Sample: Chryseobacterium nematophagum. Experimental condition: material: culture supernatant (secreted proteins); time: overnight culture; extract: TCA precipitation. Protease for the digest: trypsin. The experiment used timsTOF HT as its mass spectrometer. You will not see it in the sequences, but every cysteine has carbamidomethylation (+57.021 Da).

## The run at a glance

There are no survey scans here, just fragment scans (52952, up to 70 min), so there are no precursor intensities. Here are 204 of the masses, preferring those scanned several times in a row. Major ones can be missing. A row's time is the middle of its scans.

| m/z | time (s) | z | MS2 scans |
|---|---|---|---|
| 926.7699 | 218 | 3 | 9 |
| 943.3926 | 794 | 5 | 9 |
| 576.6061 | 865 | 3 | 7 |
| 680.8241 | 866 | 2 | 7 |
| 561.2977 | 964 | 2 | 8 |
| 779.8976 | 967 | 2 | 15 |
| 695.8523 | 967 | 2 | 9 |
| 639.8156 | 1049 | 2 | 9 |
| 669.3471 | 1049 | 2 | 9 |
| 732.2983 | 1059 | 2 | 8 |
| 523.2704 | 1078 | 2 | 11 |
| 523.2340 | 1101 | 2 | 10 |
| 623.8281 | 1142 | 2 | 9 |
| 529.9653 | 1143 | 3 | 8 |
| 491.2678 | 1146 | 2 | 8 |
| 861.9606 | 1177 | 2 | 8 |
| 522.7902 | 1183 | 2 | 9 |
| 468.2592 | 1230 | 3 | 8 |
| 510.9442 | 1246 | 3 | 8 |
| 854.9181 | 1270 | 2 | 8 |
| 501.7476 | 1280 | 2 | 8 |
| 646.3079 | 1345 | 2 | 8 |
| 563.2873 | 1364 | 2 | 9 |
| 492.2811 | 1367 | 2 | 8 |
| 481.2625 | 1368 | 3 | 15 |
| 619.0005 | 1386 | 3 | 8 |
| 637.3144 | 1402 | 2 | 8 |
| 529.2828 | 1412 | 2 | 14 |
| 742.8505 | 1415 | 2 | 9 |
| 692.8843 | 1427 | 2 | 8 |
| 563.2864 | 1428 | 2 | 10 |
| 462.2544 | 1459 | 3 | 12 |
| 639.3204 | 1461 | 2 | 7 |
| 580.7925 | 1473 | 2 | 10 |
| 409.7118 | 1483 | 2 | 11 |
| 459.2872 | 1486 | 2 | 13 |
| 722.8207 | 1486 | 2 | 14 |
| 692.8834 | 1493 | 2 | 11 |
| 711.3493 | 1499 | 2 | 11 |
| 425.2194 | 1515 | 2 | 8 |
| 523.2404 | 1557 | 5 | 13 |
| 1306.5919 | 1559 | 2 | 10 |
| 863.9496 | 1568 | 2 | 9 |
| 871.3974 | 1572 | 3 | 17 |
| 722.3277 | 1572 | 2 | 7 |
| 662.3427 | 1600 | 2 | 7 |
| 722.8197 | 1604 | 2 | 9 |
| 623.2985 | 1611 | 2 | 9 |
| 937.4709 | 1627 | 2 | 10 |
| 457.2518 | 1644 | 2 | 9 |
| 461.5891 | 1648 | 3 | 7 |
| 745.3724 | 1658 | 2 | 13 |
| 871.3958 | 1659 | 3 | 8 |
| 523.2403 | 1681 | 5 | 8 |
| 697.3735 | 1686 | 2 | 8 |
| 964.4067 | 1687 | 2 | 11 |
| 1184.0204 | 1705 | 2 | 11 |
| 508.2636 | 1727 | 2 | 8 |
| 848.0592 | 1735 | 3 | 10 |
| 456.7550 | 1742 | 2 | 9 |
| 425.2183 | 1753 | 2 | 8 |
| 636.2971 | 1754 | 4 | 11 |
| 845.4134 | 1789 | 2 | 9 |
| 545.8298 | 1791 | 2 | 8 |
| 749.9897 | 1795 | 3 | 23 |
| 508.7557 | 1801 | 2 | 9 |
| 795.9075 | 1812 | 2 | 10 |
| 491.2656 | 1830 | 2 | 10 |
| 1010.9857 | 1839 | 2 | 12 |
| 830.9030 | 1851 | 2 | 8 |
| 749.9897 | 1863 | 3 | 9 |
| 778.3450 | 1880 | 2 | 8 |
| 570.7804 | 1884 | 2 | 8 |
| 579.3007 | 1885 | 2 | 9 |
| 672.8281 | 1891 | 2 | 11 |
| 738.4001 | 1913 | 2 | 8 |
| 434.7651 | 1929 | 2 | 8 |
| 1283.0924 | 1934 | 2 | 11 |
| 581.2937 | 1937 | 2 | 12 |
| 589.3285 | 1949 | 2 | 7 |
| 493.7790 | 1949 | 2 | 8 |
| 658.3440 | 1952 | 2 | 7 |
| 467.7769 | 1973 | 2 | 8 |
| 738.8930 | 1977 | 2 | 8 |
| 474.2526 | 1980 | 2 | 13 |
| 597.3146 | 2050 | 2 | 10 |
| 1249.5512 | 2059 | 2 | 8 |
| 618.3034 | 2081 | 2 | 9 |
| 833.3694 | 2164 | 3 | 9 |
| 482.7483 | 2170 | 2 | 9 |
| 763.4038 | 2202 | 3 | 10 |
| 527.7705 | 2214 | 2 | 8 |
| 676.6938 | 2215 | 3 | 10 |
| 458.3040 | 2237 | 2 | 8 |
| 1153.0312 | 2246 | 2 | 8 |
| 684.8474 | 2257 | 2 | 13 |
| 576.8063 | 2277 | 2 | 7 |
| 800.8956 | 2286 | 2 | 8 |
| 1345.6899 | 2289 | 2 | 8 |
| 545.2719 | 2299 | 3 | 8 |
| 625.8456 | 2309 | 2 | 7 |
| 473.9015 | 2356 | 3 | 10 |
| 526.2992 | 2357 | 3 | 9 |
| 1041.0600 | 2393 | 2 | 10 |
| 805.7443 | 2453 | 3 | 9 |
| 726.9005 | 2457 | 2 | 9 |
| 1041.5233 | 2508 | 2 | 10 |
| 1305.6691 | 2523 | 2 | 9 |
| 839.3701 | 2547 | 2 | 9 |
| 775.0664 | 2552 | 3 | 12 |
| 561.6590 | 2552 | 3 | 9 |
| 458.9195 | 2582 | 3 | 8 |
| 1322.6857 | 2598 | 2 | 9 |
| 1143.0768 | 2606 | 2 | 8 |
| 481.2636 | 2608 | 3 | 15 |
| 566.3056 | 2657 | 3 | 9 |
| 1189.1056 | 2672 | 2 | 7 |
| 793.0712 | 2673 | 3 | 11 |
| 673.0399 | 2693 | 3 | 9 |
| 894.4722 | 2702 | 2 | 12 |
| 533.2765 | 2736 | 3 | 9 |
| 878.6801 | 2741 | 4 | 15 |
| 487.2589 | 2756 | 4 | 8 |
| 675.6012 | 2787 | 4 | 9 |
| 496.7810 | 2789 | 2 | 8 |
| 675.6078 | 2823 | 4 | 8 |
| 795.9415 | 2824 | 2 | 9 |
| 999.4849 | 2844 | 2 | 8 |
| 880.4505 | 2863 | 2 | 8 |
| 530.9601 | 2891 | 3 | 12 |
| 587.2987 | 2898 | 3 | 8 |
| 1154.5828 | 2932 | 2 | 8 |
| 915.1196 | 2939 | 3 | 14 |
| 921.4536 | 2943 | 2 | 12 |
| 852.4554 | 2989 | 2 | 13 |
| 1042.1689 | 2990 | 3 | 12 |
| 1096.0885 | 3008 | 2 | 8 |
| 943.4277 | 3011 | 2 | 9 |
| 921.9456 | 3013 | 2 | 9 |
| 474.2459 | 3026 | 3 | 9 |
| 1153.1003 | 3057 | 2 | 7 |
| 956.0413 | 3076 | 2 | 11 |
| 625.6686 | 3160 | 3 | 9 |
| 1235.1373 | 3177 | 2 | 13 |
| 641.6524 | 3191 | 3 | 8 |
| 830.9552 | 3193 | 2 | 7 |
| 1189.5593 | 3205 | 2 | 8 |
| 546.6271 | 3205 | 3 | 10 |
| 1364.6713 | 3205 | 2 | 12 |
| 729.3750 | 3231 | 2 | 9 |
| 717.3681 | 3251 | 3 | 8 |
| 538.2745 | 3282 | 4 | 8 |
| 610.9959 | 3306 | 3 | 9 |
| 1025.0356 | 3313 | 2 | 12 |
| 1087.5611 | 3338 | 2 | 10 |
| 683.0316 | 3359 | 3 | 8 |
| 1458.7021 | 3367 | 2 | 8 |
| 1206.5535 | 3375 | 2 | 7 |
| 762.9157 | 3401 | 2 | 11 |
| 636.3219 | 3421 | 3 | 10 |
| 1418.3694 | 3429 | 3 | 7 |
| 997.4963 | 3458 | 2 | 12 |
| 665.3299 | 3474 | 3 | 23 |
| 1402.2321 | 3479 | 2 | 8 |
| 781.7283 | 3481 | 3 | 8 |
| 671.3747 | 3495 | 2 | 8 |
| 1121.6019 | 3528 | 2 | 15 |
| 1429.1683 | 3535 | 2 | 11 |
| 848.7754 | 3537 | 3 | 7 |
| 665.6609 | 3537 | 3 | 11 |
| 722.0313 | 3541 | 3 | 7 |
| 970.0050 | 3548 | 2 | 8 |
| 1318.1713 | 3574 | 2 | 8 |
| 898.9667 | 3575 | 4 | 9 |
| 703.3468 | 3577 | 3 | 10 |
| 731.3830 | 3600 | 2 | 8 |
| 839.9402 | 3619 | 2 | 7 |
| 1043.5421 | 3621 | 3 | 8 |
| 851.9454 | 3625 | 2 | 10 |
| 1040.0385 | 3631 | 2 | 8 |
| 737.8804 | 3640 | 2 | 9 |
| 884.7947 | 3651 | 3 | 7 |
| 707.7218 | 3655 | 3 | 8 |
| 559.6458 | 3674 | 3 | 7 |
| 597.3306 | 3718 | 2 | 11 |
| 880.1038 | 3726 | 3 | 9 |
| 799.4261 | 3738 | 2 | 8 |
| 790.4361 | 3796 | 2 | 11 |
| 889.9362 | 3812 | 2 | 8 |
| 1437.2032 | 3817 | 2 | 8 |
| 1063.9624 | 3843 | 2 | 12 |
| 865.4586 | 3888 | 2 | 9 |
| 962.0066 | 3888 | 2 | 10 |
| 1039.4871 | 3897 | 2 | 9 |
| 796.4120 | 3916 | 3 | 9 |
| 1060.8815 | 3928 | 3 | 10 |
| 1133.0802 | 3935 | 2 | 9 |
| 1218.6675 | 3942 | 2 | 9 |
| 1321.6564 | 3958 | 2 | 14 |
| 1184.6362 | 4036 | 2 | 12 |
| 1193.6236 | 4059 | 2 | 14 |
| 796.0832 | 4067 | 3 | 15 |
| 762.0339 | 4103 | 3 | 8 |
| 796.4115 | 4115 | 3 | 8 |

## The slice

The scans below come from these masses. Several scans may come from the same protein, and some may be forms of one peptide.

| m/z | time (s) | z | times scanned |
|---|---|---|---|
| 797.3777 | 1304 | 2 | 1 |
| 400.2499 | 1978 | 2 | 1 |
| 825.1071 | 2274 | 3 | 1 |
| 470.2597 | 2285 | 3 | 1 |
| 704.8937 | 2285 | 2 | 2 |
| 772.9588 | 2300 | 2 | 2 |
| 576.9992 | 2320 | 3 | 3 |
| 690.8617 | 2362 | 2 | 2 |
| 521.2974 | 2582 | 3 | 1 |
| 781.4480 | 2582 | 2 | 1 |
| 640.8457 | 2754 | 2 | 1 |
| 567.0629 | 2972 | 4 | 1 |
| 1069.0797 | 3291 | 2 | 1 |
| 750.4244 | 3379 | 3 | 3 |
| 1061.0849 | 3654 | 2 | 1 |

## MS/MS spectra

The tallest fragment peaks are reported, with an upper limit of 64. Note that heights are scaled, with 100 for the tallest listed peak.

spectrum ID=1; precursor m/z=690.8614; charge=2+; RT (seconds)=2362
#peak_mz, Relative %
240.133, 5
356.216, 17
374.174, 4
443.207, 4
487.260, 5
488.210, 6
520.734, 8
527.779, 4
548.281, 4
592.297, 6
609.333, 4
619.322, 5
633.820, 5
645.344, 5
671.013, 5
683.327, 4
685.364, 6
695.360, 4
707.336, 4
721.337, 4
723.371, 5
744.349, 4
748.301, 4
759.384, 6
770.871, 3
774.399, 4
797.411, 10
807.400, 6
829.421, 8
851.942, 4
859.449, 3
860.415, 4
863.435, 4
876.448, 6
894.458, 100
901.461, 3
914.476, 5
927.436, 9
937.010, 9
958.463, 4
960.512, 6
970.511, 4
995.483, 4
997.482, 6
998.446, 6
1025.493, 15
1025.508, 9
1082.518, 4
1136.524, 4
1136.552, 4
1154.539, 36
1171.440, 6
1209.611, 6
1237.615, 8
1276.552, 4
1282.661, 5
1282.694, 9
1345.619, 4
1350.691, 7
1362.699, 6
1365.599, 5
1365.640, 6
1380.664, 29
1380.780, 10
Suggested sequence: IIEMPTSGYIEK
Confidence in the match: almost certain
Next best: none close
Interpreted peaks: b3 at 356.22 | IEM internal at 374.17 | b4 at 487.26 | y5-NH3 at 592.30 | y5 at 609.33 | b6 at 685.36 | y7 at 797.41 | b8 at 829.42 | y8-H2O at 876.45 | y8 at 894.46 | y9 at 1025.49 | y10-H2O at 1136.52 | y10 at 1154.54

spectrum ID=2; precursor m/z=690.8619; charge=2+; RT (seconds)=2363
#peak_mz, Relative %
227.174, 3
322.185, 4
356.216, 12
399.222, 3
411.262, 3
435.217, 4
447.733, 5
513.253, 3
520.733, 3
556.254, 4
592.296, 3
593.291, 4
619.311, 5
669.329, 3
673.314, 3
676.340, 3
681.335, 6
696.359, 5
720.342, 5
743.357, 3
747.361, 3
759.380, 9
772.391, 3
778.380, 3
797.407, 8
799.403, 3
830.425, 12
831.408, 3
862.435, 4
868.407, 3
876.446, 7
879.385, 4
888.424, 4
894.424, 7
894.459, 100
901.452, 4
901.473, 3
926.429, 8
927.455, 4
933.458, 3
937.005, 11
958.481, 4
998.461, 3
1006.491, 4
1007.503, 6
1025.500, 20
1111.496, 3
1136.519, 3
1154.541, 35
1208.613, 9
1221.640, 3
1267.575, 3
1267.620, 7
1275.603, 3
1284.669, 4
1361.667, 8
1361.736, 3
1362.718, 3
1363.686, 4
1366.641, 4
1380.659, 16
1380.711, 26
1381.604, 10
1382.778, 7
The same precursor as scan 1 and at about the same time. The peaks in common include scan 1's b3, y7, y8, y9 and y10.
Suggested sequence: IIEMPTSGYIEK
Confidence in the match: almost certain
Next best: none close
Interpreted peaks: b2 at 227.17 | b3 at 356.22 | y8^2 at 447.73 | y9^2 at 513.25 | y5-NH3 at 592.30 | PTSGYI internal at 619.31 | y6 at 696.36 | b7 at 772.39 | y7 at 797.41 | y8-H2O at 876.45 | y8 at 894.46 | y9 at 1025.50 | y10-H2O at 1136.52 | y10 at 1154.54 | y11 at 1267.62 | p at 1380.71

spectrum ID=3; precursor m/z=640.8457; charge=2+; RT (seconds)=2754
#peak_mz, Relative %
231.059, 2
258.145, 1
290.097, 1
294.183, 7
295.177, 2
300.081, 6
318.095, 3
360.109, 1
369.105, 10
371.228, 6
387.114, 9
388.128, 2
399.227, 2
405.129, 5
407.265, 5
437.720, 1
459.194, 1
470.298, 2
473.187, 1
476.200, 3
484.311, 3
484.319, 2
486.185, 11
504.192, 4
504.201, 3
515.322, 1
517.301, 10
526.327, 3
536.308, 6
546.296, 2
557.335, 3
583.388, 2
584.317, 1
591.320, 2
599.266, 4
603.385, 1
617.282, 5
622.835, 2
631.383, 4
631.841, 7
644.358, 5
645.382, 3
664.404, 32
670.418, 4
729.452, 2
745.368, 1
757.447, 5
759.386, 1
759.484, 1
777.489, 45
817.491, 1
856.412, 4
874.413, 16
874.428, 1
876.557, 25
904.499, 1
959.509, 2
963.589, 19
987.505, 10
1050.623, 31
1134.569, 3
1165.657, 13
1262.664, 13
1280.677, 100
Suggested sequence: DDSSVIKEIFK
Confidence in the match: almost certain
Next best: none close
Interpreted peaks: b2 at 231.06 | KE internal at 258.15 | a3 at 290.10 | y2 at 294.18 | b3-H2O at 300.08 | b3 at 318.10 | IKE internal at 371.23 | b4-H2O at 387.11 | b4 at 405.13 | y3 at 407.27 | b8^2 at 437.72 | VIKE internal at 470.30 | a5 at 476.20 | IKEI internal at 484.31 | b5-H2O at 486.19 | b5 at 504.19 | y9-NH3^2 at 517.30 | y4 at 536.31 | b6-H2O at 599.27 | b6 at 617.28 | p-H2O^2 at 631.84 | y5 at 664.40 | b7 at 745.37 | y6-H2O at 759.48 | y6 at 777.49 | b8-H2O at 856.41 | b8 at 874.41 | y7 at 876.56 | a9 at 959.51 | y8 at 963.59 | b9 at 987.51 | y9 at 1050.62 | b10 at 1134.57 | y10 at 1165.66 | p at 1280.68

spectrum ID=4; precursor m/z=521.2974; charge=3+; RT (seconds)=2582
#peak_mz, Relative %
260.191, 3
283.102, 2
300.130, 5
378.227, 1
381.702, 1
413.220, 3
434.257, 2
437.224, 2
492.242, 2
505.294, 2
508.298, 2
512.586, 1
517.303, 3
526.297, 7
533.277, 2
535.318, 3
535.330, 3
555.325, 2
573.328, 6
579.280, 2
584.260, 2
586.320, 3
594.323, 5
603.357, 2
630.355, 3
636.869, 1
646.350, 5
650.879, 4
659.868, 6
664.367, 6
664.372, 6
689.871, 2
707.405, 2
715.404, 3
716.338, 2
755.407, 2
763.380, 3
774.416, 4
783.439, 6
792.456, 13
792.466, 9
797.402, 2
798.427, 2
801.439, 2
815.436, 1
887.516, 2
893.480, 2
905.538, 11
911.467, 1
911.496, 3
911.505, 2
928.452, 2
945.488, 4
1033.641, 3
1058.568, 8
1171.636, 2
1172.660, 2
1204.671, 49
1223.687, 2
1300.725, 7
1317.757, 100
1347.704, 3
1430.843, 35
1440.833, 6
Suggested sequence: MLLGNQLKEQFLK
Confidence in the match: almost certain
Next best: none close
Interpreted peaks: GNQ internal at 300.13 | y8-H2O^2 at 508.30 | y8^2 at 517.30 | y4 at 535.32 | y10-NH3^2 at 594.32 | y5-H2O at 646.35 | y11-NH3^2 at 650.88 | y5 at 664.37 | y12-NH3^2 at 707.41 | y6 at 792.47 | y7 at 905.54 | y10 at 1204.67 | y11-NH3 at 1300.73 | y11 at 1317.76 | y12 at 1430.84

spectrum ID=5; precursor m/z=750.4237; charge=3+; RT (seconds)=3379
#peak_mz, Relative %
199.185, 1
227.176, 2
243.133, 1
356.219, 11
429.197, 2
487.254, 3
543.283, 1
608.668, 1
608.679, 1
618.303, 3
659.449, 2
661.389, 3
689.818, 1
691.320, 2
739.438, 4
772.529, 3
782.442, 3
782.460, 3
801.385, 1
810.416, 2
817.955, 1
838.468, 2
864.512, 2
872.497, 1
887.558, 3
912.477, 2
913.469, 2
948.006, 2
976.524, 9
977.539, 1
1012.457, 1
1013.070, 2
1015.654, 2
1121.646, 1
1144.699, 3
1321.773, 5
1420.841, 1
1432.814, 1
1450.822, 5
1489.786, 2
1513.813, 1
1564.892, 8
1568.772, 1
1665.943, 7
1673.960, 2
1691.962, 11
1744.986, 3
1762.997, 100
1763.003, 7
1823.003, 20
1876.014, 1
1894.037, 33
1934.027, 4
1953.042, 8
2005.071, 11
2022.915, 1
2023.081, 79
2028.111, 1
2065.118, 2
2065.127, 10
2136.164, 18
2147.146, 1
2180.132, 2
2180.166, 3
Relative to scan 2, this peptide measures about 868.54 Da heavier. Recurring here: scan 2's b2 and b3. Moved by the same mass: scan 2's y6 to 1564.89 (y14 here), y7 to 1665.94 (y15 here), y8 to 1763.00 (y16 here), y9 to 1894.04 (y17 here), y10 to 2023.08 (y18 here).
Suggested sequence: IIEMPTSGYIEKDLSAILKK
Confidence in the match: almost certain
Next best: none close
Interpreted peaks: b2 at 227.18 | IE internal at 243.13 | b3 at 356.22 | b4 at 487.25 | y6 at 659.45 | y13^2 at 739.44 | y7 at 772.53 | y8 at 887.56 | y9 at 1015.65 | y10 at 1144.70 | y12 at 1420.84 | y14 at 1564.89 | y15 at 1665.94 | y16-H2O at 1744.99 | y16 at 1763.00 | y17-H2O at 1876.01 | y17 at 1894.04 | y18-H2O at 2005.07 | y18 at 2023.08 | y19 at 2136.16

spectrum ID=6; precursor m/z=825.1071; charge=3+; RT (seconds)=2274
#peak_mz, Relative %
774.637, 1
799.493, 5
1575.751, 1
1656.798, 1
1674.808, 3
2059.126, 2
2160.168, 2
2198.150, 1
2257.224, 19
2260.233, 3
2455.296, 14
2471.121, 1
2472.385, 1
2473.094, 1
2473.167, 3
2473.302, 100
Suggested sequence: ESPTGDEGRYNIQKVPTIIVEK
Confidence in the match: highly likely
Next best: none close
Interpreted peaks: y7 at 799.49 | b14 at 1575.75 | b15-H2O at 1656.80 | b15 at 1674.81 | y18 at 2059.13 | y19 at 2160.17 | b20 at 2198.15 | y20 at 2257.22 | p at 2473.30

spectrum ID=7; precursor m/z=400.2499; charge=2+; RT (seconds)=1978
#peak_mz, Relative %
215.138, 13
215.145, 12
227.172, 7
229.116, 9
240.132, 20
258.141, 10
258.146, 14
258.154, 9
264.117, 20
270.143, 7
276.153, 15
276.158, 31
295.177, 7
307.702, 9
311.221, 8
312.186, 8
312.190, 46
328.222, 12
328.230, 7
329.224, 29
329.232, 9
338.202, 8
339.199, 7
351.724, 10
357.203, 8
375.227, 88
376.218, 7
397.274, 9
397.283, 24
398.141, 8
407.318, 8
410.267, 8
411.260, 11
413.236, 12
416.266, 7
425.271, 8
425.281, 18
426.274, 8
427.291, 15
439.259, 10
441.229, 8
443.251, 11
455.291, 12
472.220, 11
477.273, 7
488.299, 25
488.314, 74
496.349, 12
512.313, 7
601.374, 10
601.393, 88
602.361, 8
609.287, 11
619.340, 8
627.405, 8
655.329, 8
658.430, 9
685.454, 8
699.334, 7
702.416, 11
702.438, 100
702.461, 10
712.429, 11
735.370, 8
Suggested sequence: PTIIVEK
Confidence in the match: highly likely
Next best: none close
Interpreted peaks: TI internal at 215.14 | y2-H2O at 258.15 | y2 at 276.16 | b3 at 312.19 | TII internal at 328.22 | y6^2 at 351.72 | y3 at 375.23 | a4 at 397.28 | b4 at 425.27 | TIIV internal at 427.29 | y4 at 488.31 | y5 at 601.39 | y6 at 702.44

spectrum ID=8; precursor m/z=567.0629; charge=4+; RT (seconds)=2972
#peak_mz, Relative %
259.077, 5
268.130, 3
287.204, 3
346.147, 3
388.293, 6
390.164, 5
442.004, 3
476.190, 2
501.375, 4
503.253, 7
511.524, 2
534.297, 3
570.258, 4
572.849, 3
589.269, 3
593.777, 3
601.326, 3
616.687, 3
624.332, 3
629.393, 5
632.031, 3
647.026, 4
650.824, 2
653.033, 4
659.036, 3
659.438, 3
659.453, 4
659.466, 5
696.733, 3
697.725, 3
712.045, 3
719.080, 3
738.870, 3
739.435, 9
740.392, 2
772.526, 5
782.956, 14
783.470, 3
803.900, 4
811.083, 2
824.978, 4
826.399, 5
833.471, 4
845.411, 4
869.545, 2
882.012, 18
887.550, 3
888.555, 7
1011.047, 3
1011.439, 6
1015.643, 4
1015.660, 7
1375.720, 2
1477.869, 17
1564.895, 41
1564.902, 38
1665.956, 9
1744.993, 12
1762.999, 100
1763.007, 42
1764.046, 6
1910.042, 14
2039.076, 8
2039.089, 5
Relative to scan 5, this peptide measures about 15.97 Da heavier. Shared peaks include that scan's y6, y7, y8, y9, y13^2, y14, y15 and y16. Moved by the same mass: that scan's y17 to 1910.04, y18 to 2039.08.
Suggested sequence: IIEM(ox)PTSGYIEKDLSAILKK
Confidence in the match: highly likely
Next best: none close
Interpreted peaks: y3 at 388.29 | y4 at 501.38 | b4 at 503.25 | y10^2 at 572.85 | y11^2 at 629.39 | y6 at 659.44 | y13^2 at 739.44 | y7 at 772.53 | y14^2 at 782.96 | b14^2 at 803.90 | y15-NH3^2 at 824.98 | y15^2 at 833.47 | b8 at 845.41 | y8-H2O at 869.55 | y16^2 at 882.01 | y8 at 887.55 | y18-H2O^2 at 1011.05 | y9 at 1015.64 | y13 at 1477.87 | y14 at 1564.90 | y15 at 1665.96 | y16-H2O at 1744.99 | y16 at 1763.00 | y17 at 1910.04 | y18 at 2039.08

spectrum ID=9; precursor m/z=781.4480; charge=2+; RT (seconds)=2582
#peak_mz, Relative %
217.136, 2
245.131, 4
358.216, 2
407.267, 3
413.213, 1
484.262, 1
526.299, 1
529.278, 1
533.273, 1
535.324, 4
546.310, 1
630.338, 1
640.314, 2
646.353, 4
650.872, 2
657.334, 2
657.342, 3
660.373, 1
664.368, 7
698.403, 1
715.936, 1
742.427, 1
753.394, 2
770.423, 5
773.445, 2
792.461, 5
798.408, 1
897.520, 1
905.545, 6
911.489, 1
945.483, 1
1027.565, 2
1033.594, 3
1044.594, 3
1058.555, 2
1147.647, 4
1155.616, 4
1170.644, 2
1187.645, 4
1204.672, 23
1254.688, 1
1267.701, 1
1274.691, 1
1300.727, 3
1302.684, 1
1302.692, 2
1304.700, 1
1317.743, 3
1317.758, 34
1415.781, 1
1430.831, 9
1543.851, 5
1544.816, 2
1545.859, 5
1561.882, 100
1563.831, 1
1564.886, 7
The same neutral mass as scan 4, in a different charge state and at about the same time. Recurring here: that scan's y4, y5, y6, y7, y10, y11 and y12.
Suggested sequence: MLLGNQLKEQFLK
Confidence in the match: almost certain
Next best: none close
Interpreted peaks: a2 at 217.14 | b2 at 245.13 | b3 at 358.22 | y3 at 407.27 | LGNQ internal at 413.21 | b5 at 529.28 | KEQF internal at 533.27 | y4 at 535.32 | b6-NH3 at 640.31 | y5-H2O at 646.35 | y11-NH3^2 at 650.87 | b6 at 657.34 | y5 at 664.37 | y12^2 at 715.94 | a7 at 742.43 | b7-NH3 at 753.39 | b7 at 770.42 | y6 at 792.46 | y7 at 905.55 | b9 at 1027.57 | y8 at 1033.59 | y9 at 1147.65 | b10 at 1155.62 | y10-NH3 at 1187.65 | y10 at 1204.67 | a11 at 1274.69 | y11-NH3 at 1300.73 | b11 at 1302.68 | y11 at 1317.76 | b12 at 1415.78 | y12 at 1430.83 | p at 1561.88

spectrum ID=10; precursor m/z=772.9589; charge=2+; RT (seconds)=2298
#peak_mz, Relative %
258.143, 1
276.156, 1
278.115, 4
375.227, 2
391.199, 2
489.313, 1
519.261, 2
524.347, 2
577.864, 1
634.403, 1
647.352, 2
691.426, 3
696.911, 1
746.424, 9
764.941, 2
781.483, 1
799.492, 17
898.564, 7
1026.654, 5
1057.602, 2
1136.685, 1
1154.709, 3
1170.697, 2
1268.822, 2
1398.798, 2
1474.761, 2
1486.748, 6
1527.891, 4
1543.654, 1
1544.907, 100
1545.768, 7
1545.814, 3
Compared with scan 7, this peptide measures about 745.42 Da heavier. Recurring here: scan 7's y2 and y3. Shifted by that mass: scan 7's b3 to 1057.60 (b9 here), b4 to 1170.70 (b10 here).
Suggested sequence: YNIQKVPTIIVEK
Confidence in the match: almost certain
Next best: none close
Interpreted peaks: y2-H2O at 258.14 | y2 at 276.16 | b2 at 278.12 | y3 at 375.23 | b3 at 391.20 | b4 at 519.26 | PTIIV internal at 524.35 | y10^2 at 577.86 | y11^2 at 634.40 | b5 at 647.35 | y12^2 at 691.43 | b6 at 746.42 | y7-H2O at 781.48 | y7 at 799.49 | y8 at 898.56 | y9 at 1026.65 | b9 at 1057.60 | y10-H2O at 1136.69 | y10 at 1154.71 | b10 at 1170.70 | b12 at 1398.80 | p at 1544.91

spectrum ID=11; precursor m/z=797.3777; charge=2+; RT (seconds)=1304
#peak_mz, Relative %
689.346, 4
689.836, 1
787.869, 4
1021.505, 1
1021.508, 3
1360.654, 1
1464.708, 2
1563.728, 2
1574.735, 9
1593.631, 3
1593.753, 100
Suggested sequence: ESPTGDEGRYNIQK
Confidence in the match: about even
Next best: none close
Interpreted peaks: y12^2 at 689.35 | y12-NH3 at 1360.65 | y13 at 1464.71 | p at 1593.75

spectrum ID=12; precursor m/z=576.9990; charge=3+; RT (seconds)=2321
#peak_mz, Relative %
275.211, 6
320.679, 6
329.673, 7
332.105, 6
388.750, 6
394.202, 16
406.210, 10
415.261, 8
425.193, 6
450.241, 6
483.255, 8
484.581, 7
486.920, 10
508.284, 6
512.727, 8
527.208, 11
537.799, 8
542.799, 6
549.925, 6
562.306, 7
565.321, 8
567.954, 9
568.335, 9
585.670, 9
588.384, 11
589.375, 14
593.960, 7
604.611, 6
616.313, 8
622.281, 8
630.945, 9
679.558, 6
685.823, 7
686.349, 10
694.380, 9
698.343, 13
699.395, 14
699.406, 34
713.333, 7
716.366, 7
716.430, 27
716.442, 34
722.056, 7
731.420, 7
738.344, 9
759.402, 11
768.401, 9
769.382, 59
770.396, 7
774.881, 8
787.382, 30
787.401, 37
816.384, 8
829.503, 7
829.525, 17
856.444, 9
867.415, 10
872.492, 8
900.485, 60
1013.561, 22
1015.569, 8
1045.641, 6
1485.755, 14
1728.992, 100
Suggested sequence: ATERDITLIQELAKK
Confidence in the match: highly likely
Next best: none close
Interpreted peaks: y2 at 275.21 | b7^2 at 394.20 | y7^2 at 415.26 | b10-H2O^2 at 562.31 | b6 at 686.35 | y6-NH3 at 699.41 | y6 at 716.43 | a7 at 759.40 | b7-H2O at 769.38 | b7 at 787.40 | y7 at 829.53 | a8 at 872.49 | b8 at 900.49 | b9 at 1013.56 | p at 1728.99

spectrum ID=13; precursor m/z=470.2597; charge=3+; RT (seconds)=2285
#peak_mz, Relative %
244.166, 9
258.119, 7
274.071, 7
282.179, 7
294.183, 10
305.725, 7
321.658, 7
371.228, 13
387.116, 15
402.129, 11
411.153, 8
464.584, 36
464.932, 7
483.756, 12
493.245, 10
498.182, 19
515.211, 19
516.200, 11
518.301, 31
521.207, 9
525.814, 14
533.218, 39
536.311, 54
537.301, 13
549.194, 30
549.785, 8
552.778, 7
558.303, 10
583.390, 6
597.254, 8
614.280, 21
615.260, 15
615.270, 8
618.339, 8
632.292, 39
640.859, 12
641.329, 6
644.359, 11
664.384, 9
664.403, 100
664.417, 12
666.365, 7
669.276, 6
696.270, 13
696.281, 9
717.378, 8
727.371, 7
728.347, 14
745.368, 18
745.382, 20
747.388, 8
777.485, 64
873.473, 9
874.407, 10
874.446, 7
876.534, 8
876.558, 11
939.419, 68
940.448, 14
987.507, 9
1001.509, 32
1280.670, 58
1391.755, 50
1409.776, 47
Against scan 3, this peptide measures about 128.08 Da heavier. Shared peaks include scan 3's y2, y4, y5, y6 and y7. Shifted by that mass: that scan's b4 to 533.22 (b5 here), b6 to 745.37 (b7 here).
Suggested sequence: KDDSSVIKEIFK
Confidence in the match: almost certain
Next best: none close
Interpreted peaks: y2 at 294.18 | IKE internal at 371.23 | p-NH3^3 at 464.58 | b9-NH3^2 at 493.25 | b5-H2O at 515.21 | b5-NH3 at 516.20 | y4-H2O at 518.30 | y9^2 at 525.81 | b5 at 533.22 | y4 at 536.31 | b10-NH3^2 at 549.79 | b10^2 at 558.30 | b6-H2O at 614.28 | b6-NH3 at 615.26 | b6 at 632.29 | y5 at 664.40 | a7 at 717.38 | b7-H2O at 727.37 | b7-NH3 at 728.35 | b7 at 745.37 | y6 at 777.49 | b8 at 873.47 | y7 at 876.56 | y11 at 1280.67

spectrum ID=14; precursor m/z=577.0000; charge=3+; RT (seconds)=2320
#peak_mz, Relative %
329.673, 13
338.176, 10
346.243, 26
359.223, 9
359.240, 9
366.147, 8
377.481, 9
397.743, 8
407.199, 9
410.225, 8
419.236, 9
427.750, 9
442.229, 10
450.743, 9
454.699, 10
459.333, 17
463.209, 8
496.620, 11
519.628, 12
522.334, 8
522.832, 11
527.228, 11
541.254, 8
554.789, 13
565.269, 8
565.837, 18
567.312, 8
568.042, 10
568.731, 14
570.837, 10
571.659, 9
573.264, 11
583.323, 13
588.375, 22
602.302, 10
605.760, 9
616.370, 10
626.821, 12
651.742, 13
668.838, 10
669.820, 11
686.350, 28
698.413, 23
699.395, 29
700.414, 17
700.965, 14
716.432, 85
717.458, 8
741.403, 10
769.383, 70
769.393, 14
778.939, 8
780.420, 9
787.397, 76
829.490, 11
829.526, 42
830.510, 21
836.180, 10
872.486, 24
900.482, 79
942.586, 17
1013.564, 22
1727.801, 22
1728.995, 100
The same precursor as scan 12 and at about the same time. Recurring here: that scan's b6, b7, b8, b9, y6 and y7.
Suggested sequence: ATERDITLIQELAKK
Confidence in the match: almost certain
Next best: none close
Interpreted peaks: y3 at 346.24 | b8-NH3^2 at 442.23 | b8^2 at 450.74 | y4 at 459.33 | y9^2 at 522.33 | b5 at 573.26 | y5 at 588.38 | b6 at 686.35 | y6-H2O at 698.41 | y6-NH3 at 699.40 | y6 at 716.43 | b7-H2O at 769.38 | b7 at 787.40 | y14^2 at 829.49 | y7 at 829.53 | a8 at 872.49 | b8 at 900.48 | y8 at 942.59 | b9 at 1013.56 | p at 1729.00

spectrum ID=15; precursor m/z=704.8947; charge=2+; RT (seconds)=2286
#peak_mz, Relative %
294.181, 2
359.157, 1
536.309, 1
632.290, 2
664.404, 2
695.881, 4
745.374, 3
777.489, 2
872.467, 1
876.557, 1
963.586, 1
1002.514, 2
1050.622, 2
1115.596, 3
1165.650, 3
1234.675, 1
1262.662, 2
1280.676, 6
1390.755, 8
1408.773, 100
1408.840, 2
The same neutral mass as scan 13, at another charge and at about the same time. Shared peaks include that scan's b6, b7, y2, y4, y5, y6, y7 and y11.
Suggested sequence: KDDSSVIKEIFK
Confidence in the match: almost certain
Next best: none close
Interpreted peaks: y2 at 294.18 | b3 at 359.16 | y4 at 536.31 | b6 at 632.29 | y5 at 664.40 | p-H2O^2 at 695.88 | b7 at 745.37 | y6 at 777.49 | y7 at 876.56 | y8 at 963.59 | b9 at 1002.51 | y9 at 1050.62 | b10 at 1115.60 | y10 at 1165.65 | a11 at 1234.68 | b11 at 1262.66 | y11 at 1280.68 | p at 1408.77

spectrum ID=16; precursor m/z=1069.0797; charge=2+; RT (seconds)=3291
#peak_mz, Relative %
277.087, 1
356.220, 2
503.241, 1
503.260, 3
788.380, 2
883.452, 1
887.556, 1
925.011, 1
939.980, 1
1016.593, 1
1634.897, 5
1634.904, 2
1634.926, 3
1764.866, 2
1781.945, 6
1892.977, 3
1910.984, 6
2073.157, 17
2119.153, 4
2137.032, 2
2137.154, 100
Relative to scan 8, the neutral mass is about 128.08 Da lighter. Shared peaks include that scan's b4. Moved by the same mass: that scan's y9 to 887.56 (y8 here), y16 to 1634.90 (y15 here), y17 to 1781.95 (y16 here), y18 to 1910.98 (y17 here).
Suggested sequence: IIEM(ox)PTSGYIEKDLSAILK
Confidence in the match: highly likely
Next best: none close
Interpreted peaks: b3 at 356.22 | b4 at 503.26 | b7 at 788.38 | y8 at 887.56 | y9 at 1016.59 | y15 at 1634.90 | b16 at 1764.87 | y16 at 1781.95 | y17-H2O at 1892.98 | y17 at 1910.98 | p at 2137.15

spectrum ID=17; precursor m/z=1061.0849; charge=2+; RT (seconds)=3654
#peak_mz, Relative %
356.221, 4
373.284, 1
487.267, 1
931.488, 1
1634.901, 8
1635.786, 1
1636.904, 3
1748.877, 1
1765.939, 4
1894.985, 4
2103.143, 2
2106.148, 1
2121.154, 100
Against scan 16, the neutral mass is about 15.99 Da lighter. Shared peaks include scan 16's b3 and y15. Shifted by that mass: that scan's b4 to 487.27, b16 to 1748.88, y16 to 1765.94, y17 to 1894.99.
Suggested sequence: IIEMPTSGYIEKDLSAILK
Confidence in the match: highly likely
Next best: none close
Interpreted peaks: b3 at 356.22 | y3 at 373.28 | b4 at 487.27 | b17^2 at 931.49 | y15 at 1634.90 | b16 at 1748.88 | y16 at 1765.94 | y17 at 1894.99 | p at 2121.15

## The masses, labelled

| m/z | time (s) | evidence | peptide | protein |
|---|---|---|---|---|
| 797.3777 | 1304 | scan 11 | ESPTGDEGRYNIQK (uncertain) | Thioredoxin (A0A3M7LDF9), if the peptide is right |
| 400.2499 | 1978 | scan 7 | PTIIVEK | Thioredoxin (A0A3M7LDF9) |
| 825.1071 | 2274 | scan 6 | ESPTGDEGRYNIQKVPTIIVEK | Thioredoxin (A0A3M7LDF9) |
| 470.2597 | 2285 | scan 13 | KDDSSVIKEIFK | Thioredoxin (A0A3M7LDF9) |
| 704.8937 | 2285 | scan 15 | KDDSSVIKEIFK | Thioredoxin (A0A3M7LDF9) |
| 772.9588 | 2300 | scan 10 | YNIQKVPTIIVEK | Thioredoxin (A0A3M7LDF9) |
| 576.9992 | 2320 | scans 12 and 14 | ATERDITLIQELAKK | GNAT family N-acetyltransferase (A0A3M7L9Y2) |
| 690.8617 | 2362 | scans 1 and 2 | IIEMPTSGYIEK | Thioredoxin (A0A3M7LDF9) |
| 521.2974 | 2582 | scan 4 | MLLGNQLKEQFLK | Thioredoxin (A0A3M7LDF9) |
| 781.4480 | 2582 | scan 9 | MLLGNQLKEQFLK | Thioredoxin (A0A3M7LDF9) |
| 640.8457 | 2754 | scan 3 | DDSSVIKEIFK | Thioredoxin (A0A3M7LDF9) |
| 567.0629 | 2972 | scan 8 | IIEM(ox)PTSGYIEKDLSAILKK | Thioredoxin (A0A3M7LDF9) |
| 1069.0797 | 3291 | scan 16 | IIEM(ox)PTSGYIEKDLSAILK | Thioredoxin (A0A3M7LDF9) |
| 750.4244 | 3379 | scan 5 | IIEMPTSGYIEKDLSAILKK | Thioredoxin (A0A3M7LDF9) |
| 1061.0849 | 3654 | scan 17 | IIEMPTSGYIEKDLSAILK | Thioredoxin (A0A3M7LDF9) |

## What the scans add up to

- Scans 1, 2, 3, 4, 5, 6, 7, 8, 9, 10, 13, 15, 16 and 17: 9 peptides of Thioredoxin (D1632_11030, A0A3M7LDF9). These scans cover residues 40-52, 128-149 and 157-187 of its 187 residues. Scan 11 may belong here too.